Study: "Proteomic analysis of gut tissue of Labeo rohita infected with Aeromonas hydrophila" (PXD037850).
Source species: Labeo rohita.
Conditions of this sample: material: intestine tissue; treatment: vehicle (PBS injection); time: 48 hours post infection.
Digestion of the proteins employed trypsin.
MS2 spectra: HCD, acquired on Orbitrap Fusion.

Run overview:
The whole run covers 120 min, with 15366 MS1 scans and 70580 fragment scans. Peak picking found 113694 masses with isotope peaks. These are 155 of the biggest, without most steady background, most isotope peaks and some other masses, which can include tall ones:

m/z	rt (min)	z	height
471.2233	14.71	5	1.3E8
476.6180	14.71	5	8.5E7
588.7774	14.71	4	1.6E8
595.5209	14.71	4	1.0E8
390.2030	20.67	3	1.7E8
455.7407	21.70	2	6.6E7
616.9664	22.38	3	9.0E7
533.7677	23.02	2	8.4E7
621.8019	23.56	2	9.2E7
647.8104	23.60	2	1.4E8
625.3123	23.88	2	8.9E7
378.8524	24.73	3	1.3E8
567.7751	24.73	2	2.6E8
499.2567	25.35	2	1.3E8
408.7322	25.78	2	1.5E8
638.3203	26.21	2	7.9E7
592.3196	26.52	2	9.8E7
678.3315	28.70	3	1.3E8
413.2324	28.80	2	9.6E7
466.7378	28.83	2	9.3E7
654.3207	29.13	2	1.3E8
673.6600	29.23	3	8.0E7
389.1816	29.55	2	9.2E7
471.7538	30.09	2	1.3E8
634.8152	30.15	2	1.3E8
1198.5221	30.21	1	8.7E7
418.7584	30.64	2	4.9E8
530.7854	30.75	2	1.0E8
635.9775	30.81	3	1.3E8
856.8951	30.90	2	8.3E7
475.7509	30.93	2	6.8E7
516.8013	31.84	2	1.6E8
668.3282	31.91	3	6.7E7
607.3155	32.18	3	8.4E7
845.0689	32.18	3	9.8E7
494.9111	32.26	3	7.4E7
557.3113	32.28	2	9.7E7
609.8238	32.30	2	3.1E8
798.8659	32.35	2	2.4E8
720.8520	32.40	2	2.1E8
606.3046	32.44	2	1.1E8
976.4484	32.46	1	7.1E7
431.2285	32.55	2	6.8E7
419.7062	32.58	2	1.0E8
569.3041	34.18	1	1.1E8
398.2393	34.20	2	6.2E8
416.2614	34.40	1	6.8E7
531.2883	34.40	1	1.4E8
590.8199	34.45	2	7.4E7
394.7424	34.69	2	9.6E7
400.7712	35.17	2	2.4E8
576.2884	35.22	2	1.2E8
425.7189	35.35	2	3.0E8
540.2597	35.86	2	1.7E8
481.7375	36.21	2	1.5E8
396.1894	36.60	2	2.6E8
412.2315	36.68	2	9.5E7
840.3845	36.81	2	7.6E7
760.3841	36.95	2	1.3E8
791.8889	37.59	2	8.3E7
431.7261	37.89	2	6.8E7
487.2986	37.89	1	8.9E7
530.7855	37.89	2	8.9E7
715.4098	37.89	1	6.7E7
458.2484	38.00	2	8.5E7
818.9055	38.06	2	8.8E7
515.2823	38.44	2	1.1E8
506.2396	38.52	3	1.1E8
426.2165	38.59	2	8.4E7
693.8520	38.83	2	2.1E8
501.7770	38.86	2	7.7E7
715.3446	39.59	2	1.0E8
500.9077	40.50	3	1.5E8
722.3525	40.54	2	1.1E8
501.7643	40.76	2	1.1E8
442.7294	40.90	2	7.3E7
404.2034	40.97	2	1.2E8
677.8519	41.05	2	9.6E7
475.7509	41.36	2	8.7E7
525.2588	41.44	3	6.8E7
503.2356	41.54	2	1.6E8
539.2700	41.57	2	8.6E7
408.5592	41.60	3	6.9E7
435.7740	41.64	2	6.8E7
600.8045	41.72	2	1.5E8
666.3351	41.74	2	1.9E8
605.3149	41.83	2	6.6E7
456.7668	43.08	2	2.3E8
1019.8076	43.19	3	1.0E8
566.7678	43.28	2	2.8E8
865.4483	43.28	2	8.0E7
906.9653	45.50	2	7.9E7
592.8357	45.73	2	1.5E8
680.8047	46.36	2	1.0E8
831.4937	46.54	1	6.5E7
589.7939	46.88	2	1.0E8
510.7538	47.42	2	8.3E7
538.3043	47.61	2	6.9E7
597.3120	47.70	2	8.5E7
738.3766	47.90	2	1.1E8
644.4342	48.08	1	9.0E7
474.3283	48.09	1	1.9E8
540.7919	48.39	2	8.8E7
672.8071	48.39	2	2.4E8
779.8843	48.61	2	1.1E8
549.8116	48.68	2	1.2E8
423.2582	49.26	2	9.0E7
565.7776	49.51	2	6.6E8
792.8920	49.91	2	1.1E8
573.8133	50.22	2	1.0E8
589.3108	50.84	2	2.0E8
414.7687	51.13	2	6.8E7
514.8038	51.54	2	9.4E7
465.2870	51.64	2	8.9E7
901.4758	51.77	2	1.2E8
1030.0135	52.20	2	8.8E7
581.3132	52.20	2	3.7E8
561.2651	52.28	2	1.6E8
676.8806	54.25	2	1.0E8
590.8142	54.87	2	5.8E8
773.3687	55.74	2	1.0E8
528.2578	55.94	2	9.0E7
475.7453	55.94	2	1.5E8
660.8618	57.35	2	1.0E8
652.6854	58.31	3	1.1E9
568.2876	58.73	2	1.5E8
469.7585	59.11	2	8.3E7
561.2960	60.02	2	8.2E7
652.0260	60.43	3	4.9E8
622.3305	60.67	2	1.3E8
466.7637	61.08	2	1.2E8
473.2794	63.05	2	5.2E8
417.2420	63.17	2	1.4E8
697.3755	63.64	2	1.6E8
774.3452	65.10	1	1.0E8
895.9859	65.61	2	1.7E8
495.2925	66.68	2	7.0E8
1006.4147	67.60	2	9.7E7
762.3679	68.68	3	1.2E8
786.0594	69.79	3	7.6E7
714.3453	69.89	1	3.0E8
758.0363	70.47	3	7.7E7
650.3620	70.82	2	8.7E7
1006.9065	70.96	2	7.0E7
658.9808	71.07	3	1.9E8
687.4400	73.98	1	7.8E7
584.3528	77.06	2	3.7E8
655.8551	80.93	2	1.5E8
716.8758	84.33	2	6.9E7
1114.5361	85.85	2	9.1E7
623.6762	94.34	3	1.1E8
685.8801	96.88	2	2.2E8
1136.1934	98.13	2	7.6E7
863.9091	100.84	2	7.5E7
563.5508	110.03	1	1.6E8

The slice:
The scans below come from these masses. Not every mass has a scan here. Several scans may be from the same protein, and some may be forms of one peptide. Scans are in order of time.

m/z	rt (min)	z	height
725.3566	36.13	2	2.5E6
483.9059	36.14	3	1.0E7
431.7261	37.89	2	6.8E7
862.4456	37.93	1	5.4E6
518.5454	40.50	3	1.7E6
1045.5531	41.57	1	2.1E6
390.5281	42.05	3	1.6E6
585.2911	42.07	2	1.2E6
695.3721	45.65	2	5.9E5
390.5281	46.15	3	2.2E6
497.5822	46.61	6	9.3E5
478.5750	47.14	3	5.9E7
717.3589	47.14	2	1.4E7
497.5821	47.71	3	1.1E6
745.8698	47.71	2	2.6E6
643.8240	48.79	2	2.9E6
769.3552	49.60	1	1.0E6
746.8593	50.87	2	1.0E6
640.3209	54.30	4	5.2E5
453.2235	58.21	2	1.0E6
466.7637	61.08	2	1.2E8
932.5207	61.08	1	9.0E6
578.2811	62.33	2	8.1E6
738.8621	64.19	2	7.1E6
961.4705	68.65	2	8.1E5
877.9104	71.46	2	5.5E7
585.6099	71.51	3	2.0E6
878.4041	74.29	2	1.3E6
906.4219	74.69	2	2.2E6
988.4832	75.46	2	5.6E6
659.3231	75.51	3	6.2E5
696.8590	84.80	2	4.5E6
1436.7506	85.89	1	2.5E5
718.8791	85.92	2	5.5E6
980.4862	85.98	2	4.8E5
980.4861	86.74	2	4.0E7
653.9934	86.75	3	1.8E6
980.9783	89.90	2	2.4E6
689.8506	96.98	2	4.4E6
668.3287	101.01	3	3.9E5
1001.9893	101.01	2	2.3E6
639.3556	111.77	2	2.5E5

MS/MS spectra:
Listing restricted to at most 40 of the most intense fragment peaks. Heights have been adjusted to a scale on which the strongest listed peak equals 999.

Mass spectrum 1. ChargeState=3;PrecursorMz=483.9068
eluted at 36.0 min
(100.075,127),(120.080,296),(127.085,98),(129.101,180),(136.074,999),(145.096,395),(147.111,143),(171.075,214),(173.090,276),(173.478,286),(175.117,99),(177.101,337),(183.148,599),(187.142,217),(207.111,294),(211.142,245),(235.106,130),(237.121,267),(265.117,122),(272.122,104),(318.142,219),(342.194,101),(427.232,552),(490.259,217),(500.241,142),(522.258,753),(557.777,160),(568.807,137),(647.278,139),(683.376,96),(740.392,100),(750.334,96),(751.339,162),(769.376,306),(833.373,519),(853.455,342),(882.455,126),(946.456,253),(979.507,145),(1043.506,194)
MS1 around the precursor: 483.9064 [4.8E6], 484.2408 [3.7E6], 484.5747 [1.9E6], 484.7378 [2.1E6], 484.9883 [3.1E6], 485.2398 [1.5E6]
Peak assignments: 147.111: y1 +K; 500.241: y4 +HSE; 647.278: y5 +M(ox); 833.373: y7 +SV; 946.456: y8 +L; 1043.506: y9 +P; 522.258: y9 2+; 557.777: y10 2+ +A; 173.090: b2 +AT; 129.101: y1-H2O; 769.376: y7-CH4SO; 882.455: y8-CH4SO; 979.507: y9-CH4SO; 490.259: y9-CH4SO 2+; 318.142: b3-H2O; 145.096: a2; 183.148: int(PL-CO); 207.111: int(YA-CO); 211.142: int(PL); 235.106: int(YA); 237.121: int(TY-CO); 265.117: int(TY); 136.074: imm. Y
Call: ATYAPLSVM(ox)HSEK
P(correct): 0.99

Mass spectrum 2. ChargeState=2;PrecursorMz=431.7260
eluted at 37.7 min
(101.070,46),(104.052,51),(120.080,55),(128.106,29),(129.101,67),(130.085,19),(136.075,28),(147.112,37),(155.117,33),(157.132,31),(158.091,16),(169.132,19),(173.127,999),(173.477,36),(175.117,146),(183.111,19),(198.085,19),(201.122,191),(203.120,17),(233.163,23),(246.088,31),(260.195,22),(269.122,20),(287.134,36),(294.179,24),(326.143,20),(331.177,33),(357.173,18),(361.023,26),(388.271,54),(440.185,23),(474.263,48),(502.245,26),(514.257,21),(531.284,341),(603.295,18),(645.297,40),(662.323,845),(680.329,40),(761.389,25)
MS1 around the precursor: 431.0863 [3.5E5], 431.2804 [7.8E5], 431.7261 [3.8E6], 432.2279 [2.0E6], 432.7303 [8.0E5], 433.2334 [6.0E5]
Peak assignments: 175.117: y1 +R; 474.263: y4 +GLE; 531.284: y5 +G; 662.323: y6 +M; 761.389: y7 +V; 201.122: b2 +TV; 158.091: y1-NH3; 287.134: y2-NH3; 514.257: y5-NH3; 645.297: y6-NH3; 183.111: b2-H2O; 173.127: a2; 246.088: int(MGG); 357.173: int(GGLE); 104.052: imm. M
Call: TVMGGLER
P(correct): 0.99

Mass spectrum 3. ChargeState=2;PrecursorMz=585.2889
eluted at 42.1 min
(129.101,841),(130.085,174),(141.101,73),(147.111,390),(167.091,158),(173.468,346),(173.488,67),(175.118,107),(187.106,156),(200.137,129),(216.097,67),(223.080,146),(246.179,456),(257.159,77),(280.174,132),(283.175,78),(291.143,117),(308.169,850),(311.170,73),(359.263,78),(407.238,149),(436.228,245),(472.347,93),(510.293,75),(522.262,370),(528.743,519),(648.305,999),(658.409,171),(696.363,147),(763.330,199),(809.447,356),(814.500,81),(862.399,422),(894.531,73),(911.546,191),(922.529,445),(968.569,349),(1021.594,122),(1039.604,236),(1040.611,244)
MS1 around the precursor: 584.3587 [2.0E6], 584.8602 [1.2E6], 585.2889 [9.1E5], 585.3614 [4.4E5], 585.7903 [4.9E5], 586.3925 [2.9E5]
Peak assignments: 175.118: y1 +R; 436.228: y3 +NF; 648.305: y5 +PD; 763.330: y6 +D; 862.399: y7 +V; 528.743: y8 2+ +H(cam); 308.169: b2 +LH(cam); 407.238: b3 +V; 522.262: b4 +D; 280.174: a2
Call: LH(cam)VDPDNFR
P(correct): 0.75

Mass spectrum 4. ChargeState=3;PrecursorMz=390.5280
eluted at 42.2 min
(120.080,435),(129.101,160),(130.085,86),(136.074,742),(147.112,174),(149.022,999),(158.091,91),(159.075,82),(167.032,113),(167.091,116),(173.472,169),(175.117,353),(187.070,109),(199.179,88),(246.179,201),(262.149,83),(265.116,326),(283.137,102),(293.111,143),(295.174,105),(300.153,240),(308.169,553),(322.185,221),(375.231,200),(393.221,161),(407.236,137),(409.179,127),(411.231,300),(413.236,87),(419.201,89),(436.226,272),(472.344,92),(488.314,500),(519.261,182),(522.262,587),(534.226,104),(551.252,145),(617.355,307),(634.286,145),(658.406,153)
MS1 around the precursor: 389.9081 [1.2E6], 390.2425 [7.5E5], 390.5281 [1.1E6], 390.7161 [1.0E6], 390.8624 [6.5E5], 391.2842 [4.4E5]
Peak assignments: 175.117: y1 +R; 322.185: y2 +F; 436.226: y3 +N; 551.252: y4 +D; 308.169: b2 +(cam)-LH; 407.236: b3 +V; 522.262: b4 +D; 158.091: y1-NH3; 419.201: y3-NH3; 534.226: y4-NH3; 120.080: imm. F
Call: (cam)-LHVDPDNFR
P(correct): 0.50
Close rivals: LH(cam)VDPDNFR, probability 0.20

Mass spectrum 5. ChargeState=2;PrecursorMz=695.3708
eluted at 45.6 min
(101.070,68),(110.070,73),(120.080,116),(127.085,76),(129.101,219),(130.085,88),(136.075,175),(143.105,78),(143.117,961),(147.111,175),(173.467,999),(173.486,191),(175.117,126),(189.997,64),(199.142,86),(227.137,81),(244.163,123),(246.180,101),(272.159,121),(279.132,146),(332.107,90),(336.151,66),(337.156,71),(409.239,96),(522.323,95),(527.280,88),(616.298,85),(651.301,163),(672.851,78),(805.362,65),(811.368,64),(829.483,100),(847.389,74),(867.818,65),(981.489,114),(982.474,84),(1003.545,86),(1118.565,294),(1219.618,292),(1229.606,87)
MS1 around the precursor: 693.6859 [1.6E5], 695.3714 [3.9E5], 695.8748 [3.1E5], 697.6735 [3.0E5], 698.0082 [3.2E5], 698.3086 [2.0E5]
Peak assignments: 147.111: y1 +K; 246.180: y2 +V; 409.239: y3 +Y; 522.323: y4 +L; 829.483: y7 +GHI; 1003.545: y9 +SS; 1118.565: y10 +D; 1219.618: y11 +T; 272.159: b2 +(cam)-IT; 981.489: b9; 129.101: y1-H2O; 130.085: y1-NH3; 143.117: a1; 244.163: a2; 110.070: imm. H; 136.075: imm. Y
Call: (cam)-ITDSSGHILYVK
P(correct): 0.80

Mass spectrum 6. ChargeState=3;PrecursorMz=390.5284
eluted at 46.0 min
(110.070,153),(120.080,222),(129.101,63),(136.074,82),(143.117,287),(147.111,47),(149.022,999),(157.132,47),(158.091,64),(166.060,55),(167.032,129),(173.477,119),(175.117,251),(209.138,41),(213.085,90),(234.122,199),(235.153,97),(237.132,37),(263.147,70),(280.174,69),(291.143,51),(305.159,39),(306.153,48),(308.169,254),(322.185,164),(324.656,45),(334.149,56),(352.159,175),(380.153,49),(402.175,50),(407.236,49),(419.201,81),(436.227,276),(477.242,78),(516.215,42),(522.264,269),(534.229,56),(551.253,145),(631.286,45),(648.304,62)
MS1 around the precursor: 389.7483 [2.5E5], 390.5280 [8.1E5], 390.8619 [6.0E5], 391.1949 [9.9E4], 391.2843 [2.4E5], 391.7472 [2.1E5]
Peak assignments: 175.117: y1 +R; 322.185: y2 +F; 436.227: y3 +N; 551.253: y4 +D; 648.304: y5 +P; 324.656: y5 2+; 308.169: b2 +(cam)-LH; 407.236: b3 +V; 522.264: b4 +D; 158.091: y1-NH3; 305.159: y2-NH3; 419.201: y3-NH3; 534.229: y4-NH3; 143.117: a1; 280.174: a2; 209.138: int(HV-CO); 213.085: int(DP); 237.132: int(HV); 352.159: int(HVD); 110.070: imm. H; 120.080: imm. F
Call: (cam)-LHVDPDNFR
P(correct): 0.50
Close rivals: LH(cam)VDPDNFR, probability 0.25

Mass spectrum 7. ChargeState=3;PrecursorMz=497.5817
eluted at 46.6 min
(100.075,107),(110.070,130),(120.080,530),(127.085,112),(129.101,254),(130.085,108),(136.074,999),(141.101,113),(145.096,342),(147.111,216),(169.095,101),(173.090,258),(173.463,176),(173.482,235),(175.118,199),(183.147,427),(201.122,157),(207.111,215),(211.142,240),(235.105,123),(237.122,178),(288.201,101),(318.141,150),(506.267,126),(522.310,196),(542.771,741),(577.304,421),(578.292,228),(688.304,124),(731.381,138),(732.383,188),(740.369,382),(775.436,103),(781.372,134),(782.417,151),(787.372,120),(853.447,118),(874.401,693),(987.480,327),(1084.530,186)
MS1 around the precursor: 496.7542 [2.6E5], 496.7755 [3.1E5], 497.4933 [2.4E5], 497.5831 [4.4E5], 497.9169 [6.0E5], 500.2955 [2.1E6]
Against scan 1, this peptide measures about 41.02 Da heavier. The peaks in common include that scan's b2 and y1. Moved by the same mass, divided by the ion's charge: scan 1's y5 to 688.304, y7 to 874.401, y8 to 987.480, y9 to 1084.530, y9 2+ to 542.771.
Peak assignments: 147.111: y1 +K; 688.304: y5; 787.372: y6 +V; 874.401: y7 +S; 987.480: y8 +L; 1084.530: y9 +P; 542.771: y9 2+; 578.292: y10 2+ +A; 173.090: b2 +AT; 129.101: y1-H2O; 130.085: y1-NH3; 318.141: b3-H2O; 145.096: a2; 141.101: int(AP-CO); 169.095: int(AP); 183.147: int(PL-CO); 201.122: int(LS); 207.111: int(YA-CO); 211.142: int(PL); 235.105: int(YA); 110.070: imm. H; 136.074: imm. Y
Call: ATYAPLSVMH(cam)SEK
P(correct): 0.55
Close rivals: ATYAPLSVMHSE(cam)K, probability 0.10; ATYAPLSVM(cam)HSEK, probability 0.10

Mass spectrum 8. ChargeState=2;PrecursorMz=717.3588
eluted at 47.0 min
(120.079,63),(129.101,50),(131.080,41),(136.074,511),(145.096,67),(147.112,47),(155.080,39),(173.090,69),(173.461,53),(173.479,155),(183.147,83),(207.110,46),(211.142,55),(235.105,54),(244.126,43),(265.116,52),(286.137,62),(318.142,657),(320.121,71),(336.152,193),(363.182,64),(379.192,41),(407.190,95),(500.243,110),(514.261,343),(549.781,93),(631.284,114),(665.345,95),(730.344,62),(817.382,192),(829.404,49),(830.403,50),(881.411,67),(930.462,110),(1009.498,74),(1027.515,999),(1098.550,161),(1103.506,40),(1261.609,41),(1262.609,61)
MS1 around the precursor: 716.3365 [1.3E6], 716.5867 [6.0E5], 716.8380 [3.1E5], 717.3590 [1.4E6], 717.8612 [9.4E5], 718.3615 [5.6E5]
Relative to scan 1, this peptide measures about 16.00 Da lighter. Shared peaks include scan 1's b2, y1 and y4. Moved by the same mass, divided by the ion's charge: that scan's y5 to 631.284, y7 to 817.382, y8 to 930.462, y9 to 1027.515, y9 2+ to 514.261.
Peak assignments: 147.112: y1 +K; 363.182: y3 +SE; 500.243: y4 +H; 631.284: y5 +M; 730.344: y6 +V; 817.382: y7 +S; 930.462: y8 +L; 1027.515: y9 +P; 514.261: y9 2+; 1098.550: y10 +A; 549.781: y10 2+; 1261.609: y11 +Y; 173.090: b2 +AT; 336.152: b3 +Y; 407.190: b4 +A; 129.101: y1-H2O; 1009.498: y9-H2O; 155.080: b2-H2O; 318.142: b3-H2O; 145.096: a2; 379.192: a4; 183.147: int(PL-CO); 207.110: int(YA-CO); 211.142: int(PL); 235.105: int(YA); 265.116: int(TY); 136.074: imm. Y; 1262.609: y11 M+1
Call: ATYAPLSVMHSEK
P(correct): 0.99

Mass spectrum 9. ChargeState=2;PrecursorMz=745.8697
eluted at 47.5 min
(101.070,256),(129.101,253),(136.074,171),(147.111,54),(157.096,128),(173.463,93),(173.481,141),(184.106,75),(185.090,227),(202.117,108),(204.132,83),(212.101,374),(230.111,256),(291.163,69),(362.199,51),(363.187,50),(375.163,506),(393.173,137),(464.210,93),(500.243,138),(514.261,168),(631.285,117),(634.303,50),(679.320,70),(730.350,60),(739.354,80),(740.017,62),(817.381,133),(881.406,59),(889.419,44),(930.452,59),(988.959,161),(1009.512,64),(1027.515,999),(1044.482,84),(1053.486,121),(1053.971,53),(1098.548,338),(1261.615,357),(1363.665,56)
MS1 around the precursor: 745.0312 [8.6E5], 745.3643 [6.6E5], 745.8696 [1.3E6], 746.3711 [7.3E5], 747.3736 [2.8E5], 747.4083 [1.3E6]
Against scan 8, this peptide measures about 57.02 Da heavier. The peaks in common include that scan's y4, y5, y6, y7, y9, y9 2+, y10 and y11. Moved by the same mass: that scan's b2 to 230.111, b3 to 393.173, b4 to 464.210.
Peak assignments: 147.111: y1 +K; 363.187: y3 +SE; 500.243: y4 +H; 631.285: y5 +M; 730.350: y6 +V; 817.381: y7 +S; 1027.515: y9 +PL; 514.261: y9 2+; 1098.548: y10 +A; 1261.615: y11 +Y; 230.111: b2 +(cam)-AT; 393.173: b3 +Y; 464.210: b4 +A; 129.101: y1-H2O; 1009.512: y9-H2O; 212.101: b2-H2O; 375.163: b3-H2O; 101.070: a1; 202.117: a2; 136.074: imm. Y
Call: (cam)-ATYAPLSVMHSEK
P(correct): 0.70

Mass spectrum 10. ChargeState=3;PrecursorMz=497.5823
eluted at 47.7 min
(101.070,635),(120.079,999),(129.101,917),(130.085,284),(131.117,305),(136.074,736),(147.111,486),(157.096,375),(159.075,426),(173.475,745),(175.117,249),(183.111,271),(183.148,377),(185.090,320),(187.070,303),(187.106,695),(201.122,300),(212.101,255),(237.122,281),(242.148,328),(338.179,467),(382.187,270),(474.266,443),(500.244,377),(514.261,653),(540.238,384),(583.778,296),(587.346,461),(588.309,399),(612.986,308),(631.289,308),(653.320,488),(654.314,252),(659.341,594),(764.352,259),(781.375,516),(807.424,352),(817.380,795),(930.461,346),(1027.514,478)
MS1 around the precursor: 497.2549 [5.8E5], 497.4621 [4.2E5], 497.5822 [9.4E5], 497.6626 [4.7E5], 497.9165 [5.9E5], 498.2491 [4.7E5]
Against scan 8, the neutral mass is about 57.02 Da heavier. The peaks in common include that scan's y1, y4, y7, y8, y9 and y9 2+.
Peak assignments: 147.111: y1 +K; 500.244: y4 +HSE; 817.380: y7 +SVM; 930.461: y8 +L; 1027.514: y9 +P; 514.261: y9 2+; 129.101: y1-H2O; 130.085: y1-NH3; 212.101: b2-H2O; 101.070: a1; 136.074: imm. Y
Call: (cam)-ATYAPLSVMHSEK
P(correct): 0.70

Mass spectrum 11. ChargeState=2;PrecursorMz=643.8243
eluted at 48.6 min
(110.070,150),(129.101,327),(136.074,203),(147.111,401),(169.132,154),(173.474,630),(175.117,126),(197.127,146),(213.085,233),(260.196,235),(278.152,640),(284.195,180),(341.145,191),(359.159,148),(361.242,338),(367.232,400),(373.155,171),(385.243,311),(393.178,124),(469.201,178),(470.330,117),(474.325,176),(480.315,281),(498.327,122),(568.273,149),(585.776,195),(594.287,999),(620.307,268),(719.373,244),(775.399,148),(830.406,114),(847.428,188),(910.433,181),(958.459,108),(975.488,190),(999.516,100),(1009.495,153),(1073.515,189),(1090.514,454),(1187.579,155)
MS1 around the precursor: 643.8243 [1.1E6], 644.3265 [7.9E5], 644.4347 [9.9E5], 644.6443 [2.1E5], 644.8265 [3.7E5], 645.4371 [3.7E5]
Peak assignments: 147.111: y1 +K; 278.152: y2 +M; 393.178: y3 +D; 620.307: y5 +NL; 719.373: y6 +V; 847.428: y7 +Q; 975.488: y8 +Q; 1090.514: y9 +D; 1187.579: y10 +P; 594.287: y10 2+; 197.127: b2 +VP; 568.273: b5 +DQQ; 1009.495: b9; 129.101: y1-H2O; 830.406: y7-NH3; 958.459: y8-NH3; 585.776: y10-NH3 2+; 169.132: a2; 213.085: int(PD); 341.145: int(PDQ); 469.201: int(PDQQ)
Call: VPDQQVNLDMK
P(correct): 0.99

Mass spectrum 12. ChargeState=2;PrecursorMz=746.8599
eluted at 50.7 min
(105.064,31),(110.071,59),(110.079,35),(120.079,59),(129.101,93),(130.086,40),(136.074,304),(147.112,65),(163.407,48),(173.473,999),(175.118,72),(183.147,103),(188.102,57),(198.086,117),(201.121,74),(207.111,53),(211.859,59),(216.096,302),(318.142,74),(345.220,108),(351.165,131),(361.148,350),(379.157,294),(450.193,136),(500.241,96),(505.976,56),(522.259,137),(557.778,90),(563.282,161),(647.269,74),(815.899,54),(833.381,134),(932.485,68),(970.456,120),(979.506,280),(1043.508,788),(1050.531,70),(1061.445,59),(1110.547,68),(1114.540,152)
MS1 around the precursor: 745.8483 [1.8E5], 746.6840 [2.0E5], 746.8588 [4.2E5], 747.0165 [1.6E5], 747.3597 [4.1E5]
Relative to scan 1, this peptide measures about 43.01 Da heavier. Recurring here: scan 1's y1, y4, y5, y7, y9, y9 2+ and y10 2+. Shifted by that mass: that scan's b2 to 216.096.
Peak assignments: 147.112: y1 +K; 500.241: y4 +HSE; 647.269: y5 +M(ox); 833.381: y7 +SV; 1043.508: y9 +PL; 522.259: y9 2+; 1114.540: y10 +A; 557.778: y10 2+; 216.096: b2 +(carb)-AT; 379.157: b3 +Y; 450.193: b4 +A; 129.101: y1-H2O; 130.086: y1-NH3; 979.506: y9-CH4SO; 198.086: b2-H2O; 361.148: b3-H2O; 188.102: a2; 351.165: a3; 201.121: int(LS); 110.071: imm. H; 136.074: imm. Y
Call: (carb)-ATYAPLSVM(ox)HSEK
P(correct): 0.85

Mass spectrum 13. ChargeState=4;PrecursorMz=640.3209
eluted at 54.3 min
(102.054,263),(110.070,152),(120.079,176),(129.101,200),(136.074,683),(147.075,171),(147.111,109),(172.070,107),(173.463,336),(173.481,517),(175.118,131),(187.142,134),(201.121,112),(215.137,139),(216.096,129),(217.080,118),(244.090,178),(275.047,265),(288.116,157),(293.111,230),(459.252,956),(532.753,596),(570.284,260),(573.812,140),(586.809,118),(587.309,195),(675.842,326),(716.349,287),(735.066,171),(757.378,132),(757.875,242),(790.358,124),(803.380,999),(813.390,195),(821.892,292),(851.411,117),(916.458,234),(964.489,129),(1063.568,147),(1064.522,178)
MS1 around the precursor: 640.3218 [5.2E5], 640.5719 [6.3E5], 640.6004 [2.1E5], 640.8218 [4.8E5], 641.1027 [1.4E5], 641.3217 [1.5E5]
Peak assignments: 147.111: y1 +K; 459.252: y4 +PNT; 587.309: y5 +Q; 716.349: y6 +E; 803.380: y7 +S; 916.458: y8 +I; 851.411: b7; 964.489: b8 +L; 1063.568: b9 +V; 675.842: b12 2+ +TGE; 757.378: b13 2+ +Y; 821.892: b14 2+ +E; 129.101: y1-H2O; 570.284: y5-NH3; 573.812: b10-H2O 2+; 102.054: a1; 201.121: int(VT); 216.096: int(NT); 217.080: int(SE); 288.116: int(TGE); 293.111: int(EY); 110.070: imm. H; 136.074: imm. Y; 757.875: b13 2+ M+1
Call: EEIHKDVLVTGEYEISEQPNTK
P(correct): 0.90

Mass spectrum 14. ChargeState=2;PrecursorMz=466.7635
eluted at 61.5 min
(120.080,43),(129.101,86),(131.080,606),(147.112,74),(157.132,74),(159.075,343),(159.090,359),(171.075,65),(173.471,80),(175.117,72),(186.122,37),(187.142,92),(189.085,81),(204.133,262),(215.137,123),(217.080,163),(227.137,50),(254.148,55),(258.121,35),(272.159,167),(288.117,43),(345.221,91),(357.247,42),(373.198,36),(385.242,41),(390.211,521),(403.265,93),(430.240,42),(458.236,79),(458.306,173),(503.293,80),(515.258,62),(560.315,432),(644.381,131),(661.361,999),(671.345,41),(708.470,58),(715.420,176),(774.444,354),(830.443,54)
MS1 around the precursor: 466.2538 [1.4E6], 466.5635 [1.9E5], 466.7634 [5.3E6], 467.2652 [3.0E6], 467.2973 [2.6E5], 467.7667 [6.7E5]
Peak assignments: 147.112: y1 +K; 204.133: y2 +G; 390.211: y3 +W; 503.293: y4 +L; 560.315: y5 +G; 661.361: y6 +T; 774.444: y7 +I; 159.075: b2 +SA; 272.159: b3 +I; 129.101: y1-H2O; 186.122: y2-H2O; 254.148: b3-H2O; 131.080: a2; 187.142: int(IT-CO); 215.137: int(IT); 385.242: int(ITGL); 458.236: int(TGLW); 159.090: imm. W
Call: SAITGLWGK
P(correct): 0.99

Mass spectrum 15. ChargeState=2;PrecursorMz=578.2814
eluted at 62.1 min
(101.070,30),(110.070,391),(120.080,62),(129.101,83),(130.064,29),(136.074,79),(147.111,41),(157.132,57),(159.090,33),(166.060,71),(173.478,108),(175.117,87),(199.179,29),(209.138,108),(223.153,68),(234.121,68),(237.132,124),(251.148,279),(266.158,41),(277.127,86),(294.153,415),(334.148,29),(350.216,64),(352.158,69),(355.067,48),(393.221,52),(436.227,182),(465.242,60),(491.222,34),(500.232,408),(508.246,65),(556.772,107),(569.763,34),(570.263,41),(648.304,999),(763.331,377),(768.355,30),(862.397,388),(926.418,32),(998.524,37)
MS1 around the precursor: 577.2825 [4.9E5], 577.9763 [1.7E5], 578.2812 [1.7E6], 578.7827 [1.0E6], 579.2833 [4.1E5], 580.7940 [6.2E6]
Peak assignments: 175.117: y1 +R; 436.227: y3 +NF; 648.304: y5 +PD; 763.331: y6 +D; 862.397: y7 +V; 500.232: y8 2+ +H; 294.153: b2 +(carb)-LH; 393.221: b3 +V; 508.246: b4 +D; 491.222: b8 2+; 129.101: a1; 266.158: a2; 569.763: precursor-NH3 2+; 209.138: int(HV-CO); 237.132: int(HV); 352.158: int(HVD); 110.070: imm. H; 120.080: imm. F; 570.263: precursor-NH3 2+ M+1
Call: (carb)-LHVDPDNFR
P(correct): 0.80

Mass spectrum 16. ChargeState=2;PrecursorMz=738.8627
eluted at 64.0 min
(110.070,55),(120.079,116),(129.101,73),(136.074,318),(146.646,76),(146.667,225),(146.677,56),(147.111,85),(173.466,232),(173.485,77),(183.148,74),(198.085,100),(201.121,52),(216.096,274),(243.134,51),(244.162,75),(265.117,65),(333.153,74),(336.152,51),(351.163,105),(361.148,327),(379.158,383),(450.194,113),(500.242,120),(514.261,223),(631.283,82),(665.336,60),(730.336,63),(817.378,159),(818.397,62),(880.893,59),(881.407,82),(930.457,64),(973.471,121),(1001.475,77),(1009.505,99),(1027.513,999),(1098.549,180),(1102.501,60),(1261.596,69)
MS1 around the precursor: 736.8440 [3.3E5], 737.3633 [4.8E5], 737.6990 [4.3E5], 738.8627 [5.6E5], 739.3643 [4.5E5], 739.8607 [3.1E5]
Against scan 12, the neutral mass is about 15.99 Da lighter. Shared peaks include scan 12's b2, b3, b4, y1 and y4. Shifted by that mass, divided by the ion's charge: that scan's y5 to 631.283, y7 to 817.378, y9 to 1027.513, y9 2+ to 514.261, y10 to 1098.549.
Peak assignments: 147.111: y1 +K; 500.242: y4 +HSE; 631.283: y5 +M; 817.378: y7 +SV; 930.457: y8 +L; 1027.513: y9 +P; 514.261: y9 2+; 1098.549: y10 +A; 216.096: b2 +(carb)-AT; 379.158: b3 +Y; 450.194: b4 +A; 129.101: y1-H2O; 1009.505: y9-H2O; 198.085: b2-H2O; 361.148: b3-H2O; 351.163: a3; 730.336: precursor-NH3 2+; 201.121: int(LS); 265.117: int(TY); 336.152: int(TYA); 665.336: int(PLSVMH); 110.070: imm. H; 136.074: imm. Y
Call: (carb)-ATYAPLSVMHSEK
P(correct): 0.85

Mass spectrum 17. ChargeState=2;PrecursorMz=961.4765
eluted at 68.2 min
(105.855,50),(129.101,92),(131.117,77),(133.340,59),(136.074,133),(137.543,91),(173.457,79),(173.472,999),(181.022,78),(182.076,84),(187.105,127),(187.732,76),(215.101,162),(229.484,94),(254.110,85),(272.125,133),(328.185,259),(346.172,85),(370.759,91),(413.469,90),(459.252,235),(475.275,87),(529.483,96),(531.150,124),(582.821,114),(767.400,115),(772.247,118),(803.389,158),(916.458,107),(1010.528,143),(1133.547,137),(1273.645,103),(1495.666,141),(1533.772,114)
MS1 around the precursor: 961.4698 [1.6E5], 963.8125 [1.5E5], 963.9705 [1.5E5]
Against scan 13, this peptide measures about 636.32 Da lighter. The peaks in common include scan 13's y4, y7 and y8. Shifted by that mass: that scan's b7 to 215.101 (b2 here).
Peak assignments: 459.252: y4; 803.389: y7 +SEQ; 916.458: y8 +I; 1495.666: y13; 215.101: b2 +DV; 328.185: b3 +L; 129.101: y1-H2O; 187.105: a2; 136.074: imm. Y
Call: DVLVTGEYEISEQPNTK
P(correct): 0.90

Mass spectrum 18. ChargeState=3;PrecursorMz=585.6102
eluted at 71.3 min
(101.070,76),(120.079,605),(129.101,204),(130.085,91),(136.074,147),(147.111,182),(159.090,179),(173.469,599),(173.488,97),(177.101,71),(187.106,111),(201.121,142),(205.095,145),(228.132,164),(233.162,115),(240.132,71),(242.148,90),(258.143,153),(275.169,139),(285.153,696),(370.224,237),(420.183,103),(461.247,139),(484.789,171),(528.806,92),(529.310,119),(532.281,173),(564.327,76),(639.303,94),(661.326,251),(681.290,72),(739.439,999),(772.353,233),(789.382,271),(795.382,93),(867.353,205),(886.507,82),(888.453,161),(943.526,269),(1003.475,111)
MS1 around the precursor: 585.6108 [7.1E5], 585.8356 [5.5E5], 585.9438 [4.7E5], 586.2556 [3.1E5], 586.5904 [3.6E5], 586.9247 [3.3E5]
Peak assignments: 147.111: y1 +K; 275.169: y2 +Q; 461.247: y3 +W; 532.281: y4 +A; 661.326: y5 +E; 789.382: y6 +Q; 888.453: y7 +V; 1003.475: y8 +D; 205.095: b2 +FG; 420.183: b5 +ASG; 681.290: b7 +FN; 867.353: b9 +AD; 129.101: y1-H2O; 130.085: y1-NH3; 258.143: y2-NH3; 772.353: y6-NH3; 177.101: a2; 228.132: int(VQ); 101.070: imm. Q; 120.079: imm. F; 159.090: imm. W
Call: FGASGFNADVQEAWQK
P(correct): 0.99

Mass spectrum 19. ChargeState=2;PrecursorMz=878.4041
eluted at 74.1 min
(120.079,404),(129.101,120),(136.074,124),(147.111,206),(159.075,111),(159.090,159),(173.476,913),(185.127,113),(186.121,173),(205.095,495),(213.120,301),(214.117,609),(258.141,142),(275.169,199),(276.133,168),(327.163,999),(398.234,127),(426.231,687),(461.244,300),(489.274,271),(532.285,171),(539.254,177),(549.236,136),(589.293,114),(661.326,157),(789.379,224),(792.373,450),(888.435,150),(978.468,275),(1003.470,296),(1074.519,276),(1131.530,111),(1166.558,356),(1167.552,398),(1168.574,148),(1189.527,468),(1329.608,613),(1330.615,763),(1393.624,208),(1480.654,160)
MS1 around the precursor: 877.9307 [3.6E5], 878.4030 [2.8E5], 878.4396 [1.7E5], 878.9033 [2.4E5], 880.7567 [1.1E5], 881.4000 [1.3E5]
Compared with scan 18, the neutral mass is about 0.98 Da heavier. Shared peaks include scan 18's y1, y2, y3, y4, y5, y6, y7 and y8.
Peak assignments: 147.111: y1 +K; 275.169: y2 +Q; 461.244: y3 +W; 532.285: y4 +A; 661.326: y5 +E; 789.379: y6 +Q; 888.435: y7 +V; 1003.470: y8 +D; 1074.519: y9 +A; 1189.527: y10 +N(deam); 1393.624: y12 +GF; 1480.654: y13 +S; 205.095: b2 +FG; 276.133: b3 +A; 129.101: y1-H2O; 258.141: y2-NH3; 549.236: b6-H2O; 120.079: imm. F; 159.090: imm. W
Call: FGASGFN(deam)ADVQEAWQK
P(correct): 0.99

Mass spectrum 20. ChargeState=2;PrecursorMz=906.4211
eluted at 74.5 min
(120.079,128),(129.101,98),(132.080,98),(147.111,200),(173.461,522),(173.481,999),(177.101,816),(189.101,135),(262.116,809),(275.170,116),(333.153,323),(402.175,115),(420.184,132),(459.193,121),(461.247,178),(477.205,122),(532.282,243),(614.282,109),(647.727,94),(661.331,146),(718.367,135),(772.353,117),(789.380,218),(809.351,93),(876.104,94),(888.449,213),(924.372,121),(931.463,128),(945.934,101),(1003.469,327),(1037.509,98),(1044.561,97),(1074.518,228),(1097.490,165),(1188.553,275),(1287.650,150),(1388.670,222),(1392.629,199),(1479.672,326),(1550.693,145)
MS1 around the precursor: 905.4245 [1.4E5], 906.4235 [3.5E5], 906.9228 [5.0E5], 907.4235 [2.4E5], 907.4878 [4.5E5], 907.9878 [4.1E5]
Against scan 18, this peptide measures about 57.02 Da heavier. The peaks in common include scan 18's y1, y2, y3, y4, y5, y6, y7 and y8. Shifted by that mass: scan 18's b2 to 262.116, b5 to 477.205, b9 to 924.372.
Peak assignments: 147.111: y1 +K; 275.170: y2 +Q; 461.247: y3 +W; 532.282: y4 +A; 661.331: y5 +E; 789.380: y6 +Q; 888.449: y7 +V; 1003.469: y8 +D; 1074.518: y9 +A; 1188.553: y10 +N; 1392.629: y12 +GF; 1479.672: y13 +S; 1550.693: y14 +A; 262.116: b2 +(cam)-FG; 333.153: b3 +A; 420.184: b4 +S; 477.205: b5 +G; 809.351: b8 +FNA; 924.372: b9 +D; 129.101: y1-H2O; 772.353: y6-NH3; 402.175: b4-H2O; 459.193: b5-H2O; 177.101: a1; 120.079: imm. F
Call: (cam)-FGASGFNADVQEAWQK
P(correct): 0.70

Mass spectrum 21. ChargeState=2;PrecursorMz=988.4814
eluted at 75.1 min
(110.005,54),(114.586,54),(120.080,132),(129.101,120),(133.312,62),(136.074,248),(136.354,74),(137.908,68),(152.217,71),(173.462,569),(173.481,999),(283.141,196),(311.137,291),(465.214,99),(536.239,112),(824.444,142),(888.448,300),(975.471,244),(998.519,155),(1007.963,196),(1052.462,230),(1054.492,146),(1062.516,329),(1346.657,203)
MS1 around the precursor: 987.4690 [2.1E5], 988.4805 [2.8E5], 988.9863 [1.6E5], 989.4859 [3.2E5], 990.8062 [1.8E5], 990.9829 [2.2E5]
Peak assignments: 536.239: y5; 888.448: y9; 975.471: y10 +S; 1062.516: y11 +S; 1346.657: y14 +GNL; 311.137: b2 +YF; 129.101: y1-H2O; 998.519: y11-CH4SO; 465.214: b4-H2O; 283.141: a2; 120.080: imm. F; 136.074: imm. Y
Call: YFATFGNLSSPAAIM(ox)GNAK
P(correct): 0.90

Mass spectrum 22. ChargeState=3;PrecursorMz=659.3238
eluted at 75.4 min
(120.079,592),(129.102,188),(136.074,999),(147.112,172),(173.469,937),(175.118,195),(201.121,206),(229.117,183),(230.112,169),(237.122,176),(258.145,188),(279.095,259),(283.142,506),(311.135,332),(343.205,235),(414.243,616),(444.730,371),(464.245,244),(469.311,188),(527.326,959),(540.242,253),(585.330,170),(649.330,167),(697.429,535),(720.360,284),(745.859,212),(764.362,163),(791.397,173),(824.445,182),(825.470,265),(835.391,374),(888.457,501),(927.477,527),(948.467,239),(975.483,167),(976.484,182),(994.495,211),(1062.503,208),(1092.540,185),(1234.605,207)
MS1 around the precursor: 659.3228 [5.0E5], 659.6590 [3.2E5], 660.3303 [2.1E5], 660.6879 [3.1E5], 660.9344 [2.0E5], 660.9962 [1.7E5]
The same neutral mass as scan 21, in a different charge state and at about the same time. The peaks in common include scan 21's b2, y9, y10 and y11.
Peak assignments: 147.112: y1 +K; 649.330: y6; 720.360: y7 +A; 791.397: y8 +A; 888.457: y9 +P; 444.730: y9 2+; 975.483: y10 +S; 1062.503: y11 +S; 311.135: b2 +YF; 129.102: y1-H2O; 201.121: y2-NH3; 585.330: y6-CH4SO; 283.142: a2; 120.079: imm. F; 136.074: imm. Y; 976.484: y10 M+1
Call: YFATFGNLSSPAAIM(ox)GNAK
P(correct): 0.90

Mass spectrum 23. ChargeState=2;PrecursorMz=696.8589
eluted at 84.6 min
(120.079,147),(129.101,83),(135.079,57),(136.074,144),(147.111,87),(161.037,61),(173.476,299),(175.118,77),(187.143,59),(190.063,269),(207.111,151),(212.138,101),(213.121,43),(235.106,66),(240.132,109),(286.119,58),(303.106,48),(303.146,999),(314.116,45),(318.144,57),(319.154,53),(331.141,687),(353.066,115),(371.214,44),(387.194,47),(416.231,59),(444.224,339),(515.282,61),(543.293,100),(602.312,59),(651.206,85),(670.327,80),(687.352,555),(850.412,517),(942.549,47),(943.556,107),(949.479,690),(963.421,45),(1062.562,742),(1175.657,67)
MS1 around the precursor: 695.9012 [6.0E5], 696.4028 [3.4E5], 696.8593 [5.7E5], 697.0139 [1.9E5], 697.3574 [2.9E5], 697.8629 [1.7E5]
Peak assignments: 175.118: y1 +R; 687.352: y5; 850.412: y6 +Y; 949.479: y7 +V; 1062.562: y8 +I; 1175.657: y9 +L; 331.141: b2 +(cam)-C(cam)L; 444.224: b3 +I; 543.293: b4 +V; 387.194: y3-NH3; 670.327: y5-NH3; 190.063: a1; 303.146: a2; 416.231: a3; 136.074: imm. Y
Call: (cam)-C(cam)LIVYPWTQR
P(correct): 0.65

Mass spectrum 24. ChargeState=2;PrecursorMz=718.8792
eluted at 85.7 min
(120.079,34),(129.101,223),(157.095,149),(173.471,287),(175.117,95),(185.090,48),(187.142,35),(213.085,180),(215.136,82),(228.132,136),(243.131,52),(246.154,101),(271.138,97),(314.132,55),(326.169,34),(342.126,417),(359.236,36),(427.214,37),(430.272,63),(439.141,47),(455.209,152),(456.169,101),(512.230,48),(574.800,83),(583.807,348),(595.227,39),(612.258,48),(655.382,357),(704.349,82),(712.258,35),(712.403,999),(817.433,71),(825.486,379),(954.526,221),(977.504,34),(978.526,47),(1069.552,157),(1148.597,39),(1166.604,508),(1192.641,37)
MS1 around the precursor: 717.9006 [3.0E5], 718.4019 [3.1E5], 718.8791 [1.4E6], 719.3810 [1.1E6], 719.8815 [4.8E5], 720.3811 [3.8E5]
Peak assignments: 175.117: y1 +R; 246.154: y2 +A; 359.236: y3 +L; 430.272: y4 +A; 655.382: y6 +PQ; 712.403: y7 +G; 825.486: y8 +L; 954.526: y9 +E; 1069.552: y10 +D; 1166.604: y11 +P; 583.807: y11 2+; 157.095: b1 +(carb)-L; 271.138: b2 +N; 612.258: b5 +PDE; 1148.597: y11-H2O; 574.800: y11-H2O 2+; 595.227: b5-NH3; 129.101: a1; 185.090: int(PD-CO); 213.085: int(PD); 215.136: int(EL-CO); 243.131: int(EL); 342.126: int(PDE); 455.209: int(PDEL); 456.169: int(NPDE); 512.230: int(PDELG)
Call: (carb)-LNPDELGPQALAR
P(correct): 0.85

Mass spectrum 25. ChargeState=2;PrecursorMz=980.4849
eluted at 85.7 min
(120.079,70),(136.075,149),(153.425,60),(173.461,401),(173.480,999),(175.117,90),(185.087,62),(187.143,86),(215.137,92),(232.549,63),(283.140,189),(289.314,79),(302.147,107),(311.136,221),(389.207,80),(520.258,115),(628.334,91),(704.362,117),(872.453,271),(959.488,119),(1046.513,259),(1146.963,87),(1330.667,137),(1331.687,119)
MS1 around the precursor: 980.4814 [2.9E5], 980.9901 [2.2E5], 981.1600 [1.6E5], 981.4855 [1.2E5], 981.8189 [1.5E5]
Against scan 21, the neutral mass is about 15.99 Da lighter. Recurring here: scan 21's b2. Moved by the same mass: scan 21's y5 to 520.258, y9 to 872.453, y10 to 959.488, y11 to 1046.513, y14 to 1330.667.
Peak assignments: 389.207: y4; 520.258: y5 +M; 704.362: y7 +AI; 872.453: y9 +PA; 959.488: y10 +S; 1046.513: y11 +S; 1330.667: y14 +GNL; 311.136: b2 +YF; 628.334: y13-H2O 2+; 283.140: a2; 302.147: int(IMG); 120.079: imm. F; 136.075: imm. Y
Call: YFATFGNLSSPAAIMGNAK
P(correct): 0.90

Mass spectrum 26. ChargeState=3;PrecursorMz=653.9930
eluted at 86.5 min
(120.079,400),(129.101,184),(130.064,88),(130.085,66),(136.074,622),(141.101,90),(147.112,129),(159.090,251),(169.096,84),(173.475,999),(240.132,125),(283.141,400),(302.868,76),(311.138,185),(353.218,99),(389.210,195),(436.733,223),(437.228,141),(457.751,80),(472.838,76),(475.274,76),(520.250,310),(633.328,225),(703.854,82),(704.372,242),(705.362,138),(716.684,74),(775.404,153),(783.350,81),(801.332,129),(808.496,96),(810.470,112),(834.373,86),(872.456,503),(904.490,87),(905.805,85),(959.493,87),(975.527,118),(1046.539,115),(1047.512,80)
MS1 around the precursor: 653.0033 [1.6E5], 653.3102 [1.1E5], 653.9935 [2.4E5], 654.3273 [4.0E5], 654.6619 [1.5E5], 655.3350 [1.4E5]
The same neutral mass as scan 25, in a different charge state. Shared peaks include that scan's b2, y4, y5, y7, y9 and y10.
Peak assignments: 147.112: y1 +K; 389.210: y4 +GNA; 520.250: y5 +M; 633.328: y6 +I; 704.372: y7 +A; 775.404: y8 +A; 872.456: y9 +P; 436.733: y9 2+; 959.493: y10 +S; 1046.539: y11 +S; 311.138: b2 +YF; 129.101: y1-H2O; 130.085: y1-NH3; 783.350: b7-H2O; 283.141: a2; 141.101: int(PA-CO); 169.096: int(PA); 240.132: int(PAA); 353.218: int(PAAI); 120.079: imm. F; 136.074: imm. Y
Call: YFATFGNLSSPAAIMGNAK
P(correct): 0.99

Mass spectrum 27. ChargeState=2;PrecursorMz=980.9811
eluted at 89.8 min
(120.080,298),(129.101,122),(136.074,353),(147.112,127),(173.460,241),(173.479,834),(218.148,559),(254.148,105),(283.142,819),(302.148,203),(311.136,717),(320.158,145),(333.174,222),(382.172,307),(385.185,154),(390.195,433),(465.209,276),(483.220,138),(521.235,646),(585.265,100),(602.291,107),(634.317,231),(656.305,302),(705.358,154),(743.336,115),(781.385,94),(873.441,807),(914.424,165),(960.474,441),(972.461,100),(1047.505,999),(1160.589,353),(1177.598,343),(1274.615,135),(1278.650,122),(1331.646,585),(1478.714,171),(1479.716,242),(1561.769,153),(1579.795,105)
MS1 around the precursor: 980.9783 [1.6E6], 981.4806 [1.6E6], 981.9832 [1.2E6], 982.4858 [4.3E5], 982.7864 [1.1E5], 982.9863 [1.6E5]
Against scan 26, this peptide measures about 0.99 Da heavier. Shared peaks include scan 26's b2 and y1. Moved by the same mass: that scan's y4 to 390.195, y5 to 521.235, y6 to 634.317, y7 to 705.358, y9 to 873.441.
Peak assignments: 147.112: y1 +K; 218.148: y2 +A; 333.174: y3 +N(deam); 390.195: y4 +G; 521.235: y5 +M; 634.317: y6 +I; 705.358: y7 +A; 873.441: y9 +PA; 960.474: y10 +S; 1047.505: y11 +S; 1160.589: y12 +L; 1331.646: y14 +GN; 1478.714: y15 +F; 311.136: b2 +YF; 382.172: b3 +A; 483.220: b4 +T; 129.101: y1-H2O; 781.385: y16-H2O 2+; 465.209: b4-H2O; 283.142: a2; 972.461: precursor-NH3 2+; 302.148: int(FAT-H2O); 320.158: int(FAT); 120.080: imm. F; 136.074: imm. Y; 1479.716: y15 M+1
Call: YFATFGNLSSPAAIMGN(deam)AK
P(correct): 0.99

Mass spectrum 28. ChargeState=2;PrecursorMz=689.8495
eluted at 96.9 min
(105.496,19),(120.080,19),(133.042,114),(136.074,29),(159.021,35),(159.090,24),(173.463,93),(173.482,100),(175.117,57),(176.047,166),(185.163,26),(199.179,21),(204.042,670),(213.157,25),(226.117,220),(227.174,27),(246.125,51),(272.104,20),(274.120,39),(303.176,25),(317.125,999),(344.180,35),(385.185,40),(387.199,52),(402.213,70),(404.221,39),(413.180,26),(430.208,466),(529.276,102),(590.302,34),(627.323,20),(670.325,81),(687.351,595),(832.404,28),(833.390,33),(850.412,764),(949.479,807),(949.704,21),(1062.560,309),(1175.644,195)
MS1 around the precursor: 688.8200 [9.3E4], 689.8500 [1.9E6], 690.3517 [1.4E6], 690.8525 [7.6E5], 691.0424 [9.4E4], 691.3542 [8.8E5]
Peak assignments: 175.117: y1 +R; 303.176: y2 +Q; 404.221: y3 +T; 590.302: y4 +W; 687.351: y5 +P; 344.180: y5 2+; 850.412: y6 +Y; 949.479: y7 +V; 1062.560: y8 +I; 1175.644: y9 +L; 204.042: b1 +(carb)-C(cam); 317.125: b2 +L; 430.208: b3 +I; 529.276: b4 +V; 387.199: y3-NH3; 670.325: y5-NH3; 832.404: y6-H2O; 833.390: y6-NH3; 176.047: a1; 402.213: a3; 185.163: int(IV-CO); 199.179: int(LI-CO); 213.157: int(IV); 227.174: int(LI); 385.185: int(PWT); 133.042: imm. C(cam); 136.074: imm. Y; 159.090: imm. W
Call: (carb)-C(cam)LIVYPWTQR
P(correct): 0.90

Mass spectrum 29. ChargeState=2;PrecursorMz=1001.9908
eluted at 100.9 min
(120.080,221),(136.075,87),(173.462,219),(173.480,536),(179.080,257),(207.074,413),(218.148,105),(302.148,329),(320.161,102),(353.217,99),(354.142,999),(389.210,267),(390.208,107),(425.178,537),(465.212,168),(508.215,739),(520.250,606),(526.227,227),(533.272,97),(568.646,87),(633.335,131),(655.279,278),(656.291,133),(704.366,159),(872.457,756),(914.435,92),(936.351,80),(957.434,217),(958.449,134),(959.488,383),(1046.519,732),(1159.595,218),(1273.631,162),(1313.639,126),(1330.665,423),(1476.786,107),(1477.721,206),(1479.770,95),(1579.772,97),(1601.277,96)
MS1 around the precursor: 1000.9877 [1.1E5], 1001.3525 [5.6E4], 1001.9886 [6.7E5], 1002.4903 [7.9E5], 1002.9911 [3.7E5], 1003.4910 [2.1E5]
Against scan 26, the neutral mass is about 43.01 Da heavier. Shared peaks include scan 26's y4, y5, y6, y7, y9, y10 and y11. Moved by the same mass: that scan's b2 to 354.142.
Peak assignments: 218.148: y2 +AK; 389.210: y4 +GN; 520.250: y5 +M; 633.335: y6 +I; 704.366: y7 +A; 872.457: y9 +PA; 959.488: y10 +S; 1046.519: y11 +S; 1159.595: y12 +L; 1330.665: y14 +GN; 1477.721: y15 +F; 207.074: b1 +(carb)-Y; 354.142: b2 +F; 425.178: b3 +A; 526.227: b4 +T; 957.434: b8; 1313.639: y14-NH3; 508.215: b4-H2O; 655.279: b5-H2O; 179.080: a1; 302.148: int(IMG); 353.217: int(PAAI); 120.080: imm. F; 136.075: imm. Y
Call: (carb)-YFATFGNLSSPAAIMGNAK
P(correct): 0.90

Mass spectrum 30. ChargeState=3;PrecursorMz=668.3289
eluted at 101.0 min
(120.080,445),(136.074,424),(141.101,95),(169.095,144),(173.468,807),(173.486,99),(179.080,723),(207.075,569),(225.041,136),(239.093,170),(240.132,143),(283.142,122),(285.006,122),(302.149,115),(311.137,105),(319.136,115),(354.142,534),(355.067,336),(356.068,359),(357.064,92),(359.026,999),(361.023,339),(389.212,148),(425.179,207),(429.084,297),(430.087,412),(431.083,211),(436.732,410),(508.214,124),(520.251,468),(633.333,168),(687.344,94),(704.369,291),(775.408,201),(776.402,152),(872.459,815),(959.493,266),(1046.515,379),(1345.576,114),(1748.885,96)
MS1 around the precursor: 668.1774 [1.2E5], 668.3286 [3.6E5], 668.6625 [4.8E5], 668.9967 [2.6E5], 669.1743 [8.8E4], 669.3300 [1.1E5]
Same neutral mass as scan 29, at another charge and at about the same time. Recurring here: that scan's b3, y4, y5, y6, y7, y9, y10 and y11.
Peak assignments: 389.212: y4; 520.251: y5 +M; 633.333: y6 +I; 704.369: y7 +A; 775.408: y8 +A; 872.459: y9 +P; 436.732: y9 2+; 959.493: y10 +S; 1046.515: y11 +S; 207.075: b1 +(carb)-Y; 354.142: b2 +F; 425.179: b3 +A; 687.344: y7-NH3; 508.214: b4-H2O; 179.080: a1; 141.101: int(PA-CO); 169.095: int(PA); 240.132: int(PAA); 302.149: int(IMG); 319.136: int(FGN); 120.080: imm. F; 136.074: imm. Y
Call: (carb)-YFATFGNLSSPAAIMGNAK
P(correct): 0.90

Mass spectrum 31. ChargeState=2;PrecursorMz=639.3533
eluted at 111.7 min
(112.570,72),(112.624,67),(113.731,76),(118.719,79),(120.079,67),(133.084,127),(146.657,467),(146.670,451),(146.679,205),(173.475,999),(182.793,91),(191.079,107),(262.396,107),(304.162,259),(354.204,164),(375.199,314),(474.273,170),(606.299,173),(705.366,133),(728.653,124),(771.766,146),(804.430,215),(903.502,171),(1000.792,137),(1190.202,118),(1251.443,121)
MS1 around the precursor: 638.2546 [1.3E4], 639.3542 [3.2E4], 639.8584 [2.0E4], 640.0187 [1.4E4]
Peak assignments: 606.299: y5; 705.366: y6 +V; 804.430: y7 +V; 903.502: y8 +V; 191.079: b1 +(carb)-F; 304.162: b2 +L; 375.199: b3 +A; 474.273: b4 +V; 120.079: imm. F
Call: (carb)-FLAVVVSALC(cam)R
P(correct): 0.90

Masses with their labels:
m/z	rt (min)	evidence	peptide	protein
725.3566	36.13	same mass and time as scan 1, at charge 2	ATYAPLSVM(ox)HSEK	Hemoglobin subunit beta-like protein (A0A498MT06) (or a close relative)
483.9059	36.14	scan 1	ATYAPLSVM(ox)HSEK	Hemoglobin subunit beta-like protein (A0A498MT06) (or a close relative)
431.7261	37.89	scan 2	TVMGGLER	Hemoglobin subunit beta-like protein (A0A498MT06) (or a close relative)
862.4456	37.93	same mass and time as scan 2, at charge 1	TVMGGLER	Hemoglobin subunit beta-like protein (A0A498MT06) (or a close relative)
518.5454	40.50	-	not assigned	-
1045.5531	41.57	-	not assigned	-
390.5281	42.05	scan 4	(cam)-LHVDPDNFR (uncertain)	Hemoglobin subunit beta-like protein (A0A498MT06) (or a close relative), if the peptide is right
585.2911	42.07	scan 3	LH(cam)VDPDNFR (uncertain)	Hemoglobin subunit beta-like protein (A0A498MT06) (or a close relative), if the peptide is right
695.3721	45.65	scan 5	(cam)-ITDSSGHILYVK (uncertain)	Transmembrane emp24 domain-containing 10 (A0A498NK70), if the peptide is right
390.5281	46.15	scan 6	(cam)-LHVDPDNFR (only a guess)	Hemoglobin subunit beta-like protein (A0A498MT06) (or a close relative), if the peptide is right
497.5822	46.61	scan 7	ATYAPLSVMH(cam)SEK (uncertain)	Hemoglobin subunit beta-like protein (A0A498MT06) (or a close relative), if the peptide is right
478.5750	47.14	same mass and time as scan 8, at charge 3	ATYAPLSVMHSEK	Hemoglobin subunit beta-like protein (A0A498MT06) (or a close relative)
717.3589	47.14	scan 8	ATYAPLSVMHSEK	Hemoglobin subunit beta-like protein (A0A498MT06) (or a close relative)
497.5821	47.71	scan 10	(cam)-ATYAPLSVMHSEK (uncertain)	Hemoglobin subunit beta-like protein (A0A498MT06) (or a close relative), if the peptide is right
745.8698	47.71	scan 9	(cam)-ATYAPLSVMHSEK (uncertain)	Hemoglobin subunit beta-like protein (A0A498MT06) (or a close relative), if the peptide is right
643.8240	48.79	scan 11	VPDQQVNLDMK	Transmembrane emp24 domain-containing 10 (A0A498NK70)
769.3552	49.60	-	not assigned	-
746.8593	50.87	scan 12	(carb)-ATYAPLSVM(ox)HSEK	Hemoglobin subunit beta-like protein (A0A498MT06) (or a close relative)
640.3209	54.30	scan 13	EEIHKDVLVTGEYEISEQPNTK	Transmembrane emp24 domain-containing 10 (A0A498NK70)
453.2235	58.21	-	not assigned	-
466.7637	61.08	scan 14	SAITGLWGK	Hemoglobin subunit beta-like protein (A0A498MT06) (or a close relative)
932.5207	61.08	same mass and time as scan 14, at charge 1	SAITGLWGK	Hemoglobin subunit beta-like protein (A0A498MT06) (or a close relative)
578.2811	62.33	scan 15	(carb)-LHVDPDNFR (uncertain)	Hemoglobin subunit beta-like protein (A0A498MT06) (or a close relative), if the peptide is right
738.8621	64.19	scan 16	(carb)-ATYAPLSVMHSEK	Hemoglobin subunit beta-like protein (A0A498MT06) (or a close relative)
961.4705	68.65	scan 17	DVLVTGEYEISEQPNTK	Transmembrane emp24 domain-containing 10 (A0A498NK70)
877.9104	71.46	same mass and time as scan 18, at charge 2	FGASGFNADVQEAWQK	Hemoglobin subunit beta-like protein (A0A498MT06) (or a close relative)
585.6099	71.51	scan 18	FGASGFNADVQEAWQK	Hemoglobin subunit beta-like protein (A0A498MT06) (or a close relative)
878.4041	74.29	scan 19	FGASGFN(deam)ADVQEAWQK	Hemoglobin subunit beta-like protein (A0A498MT06) (or a close relative)
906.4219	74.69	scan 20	(cam)-FGASGFNADVQEAWQK (uncertain)	Hemoglobin subunit beta-like protein (A0A498MT06) (or a close relative), if the peptide is right
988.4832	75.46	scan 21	YFATFGNLSSPAAIM(ox)GNAK	Hemoglobin subunit beta-like protein (A0A498MT06) (or a close relative)
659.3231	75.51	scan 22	YFATFGNLSSPAAIM(ox)GNAK	Hemoglobin subunit beta-like protein (A0A498MT06) (or a close relative)
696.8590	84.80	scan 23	(cam)-C(cam)LIVYPWTQR (uncertain)	Hemoglobin subunit beta-like protein (A0A498MT06) (or a close relative), if the peptide is right
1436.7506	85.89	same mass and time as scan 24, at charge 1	(carb)-LNPDELGPQALAR	Hemoglobin subunit beta-like protein (A0A498MT06) (or a close relative)
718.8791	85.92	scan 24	(carb)-LNPDELGPQALAR	Hemoglobin subunit beta-like protein (A0A498MT06) (or a close relative)
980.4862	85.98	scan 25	YFATFGNLSSPAAIMGNAK	Hemoglobin subunit beta-like protein (A0A498MT06) (or a close relative)
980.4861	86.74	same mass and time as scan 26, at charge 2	YFATFGNLSSPAAIMGNAK	Hemoglobin subunit beta-like protein (A0A498MT06) (or a close relative)
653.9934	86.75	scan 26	YFATFGNLSSPAAIMGNAK	Hemoglobin subunit beta-like protein (A0A498MT06) (or a close relative)
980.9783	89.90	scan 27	YFATFGNLSSPAAIMGN(deam)AK	Hemoglobin subunit beta-like protein (A0A498MT06) (or a close relative)
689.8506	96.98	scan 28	(carb)-C(cam)LIVYPWTQR	Hemoglobin subunit beta-like protein (A0A498MT06) (or a close relative)
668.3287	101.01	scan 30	(carb)-YFATFGNLSSPAAIMGNAK	Hemoglobin subunit beta-like protein (A0A498MT06) (or a close relative)
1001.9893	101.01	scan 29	(carb)-YFATFGNLSSPAAIMGNAK	Hemoglobin subunit beta-like protein (A0A498MT06) (or a close relative)
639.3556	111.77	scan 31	(carb)-FLAVVVSALC(cam)R	Hemoglobin subunit beta-like protein (A0A498MT06) (or a close relative)

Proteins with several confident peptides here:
- Scans 1, 2, 8, 12, 14, 16, 18, 19, 21, 22, 24, 25, 26, 27, 28, 29, 30 and 31: 8 peptides of Hemoglobin subunit beta-like protein (ROHU_017594, A0A498MT06). These scans cover residues 10-60, 67-74, 84-96 and 119-145 of its 148 residues. Scans 3, 4, 6, 7, 9, 10, 15, 20 and 23 may belong here too.
- Scans 11, 13 and 17: 3 peptides of Transmembrane emp24 domain-containing 10 (ROHU_016364, A0A498NK70). These scans cover residues 37-58 and 107-117 of its 209 residues. Scan 5 may belong here too.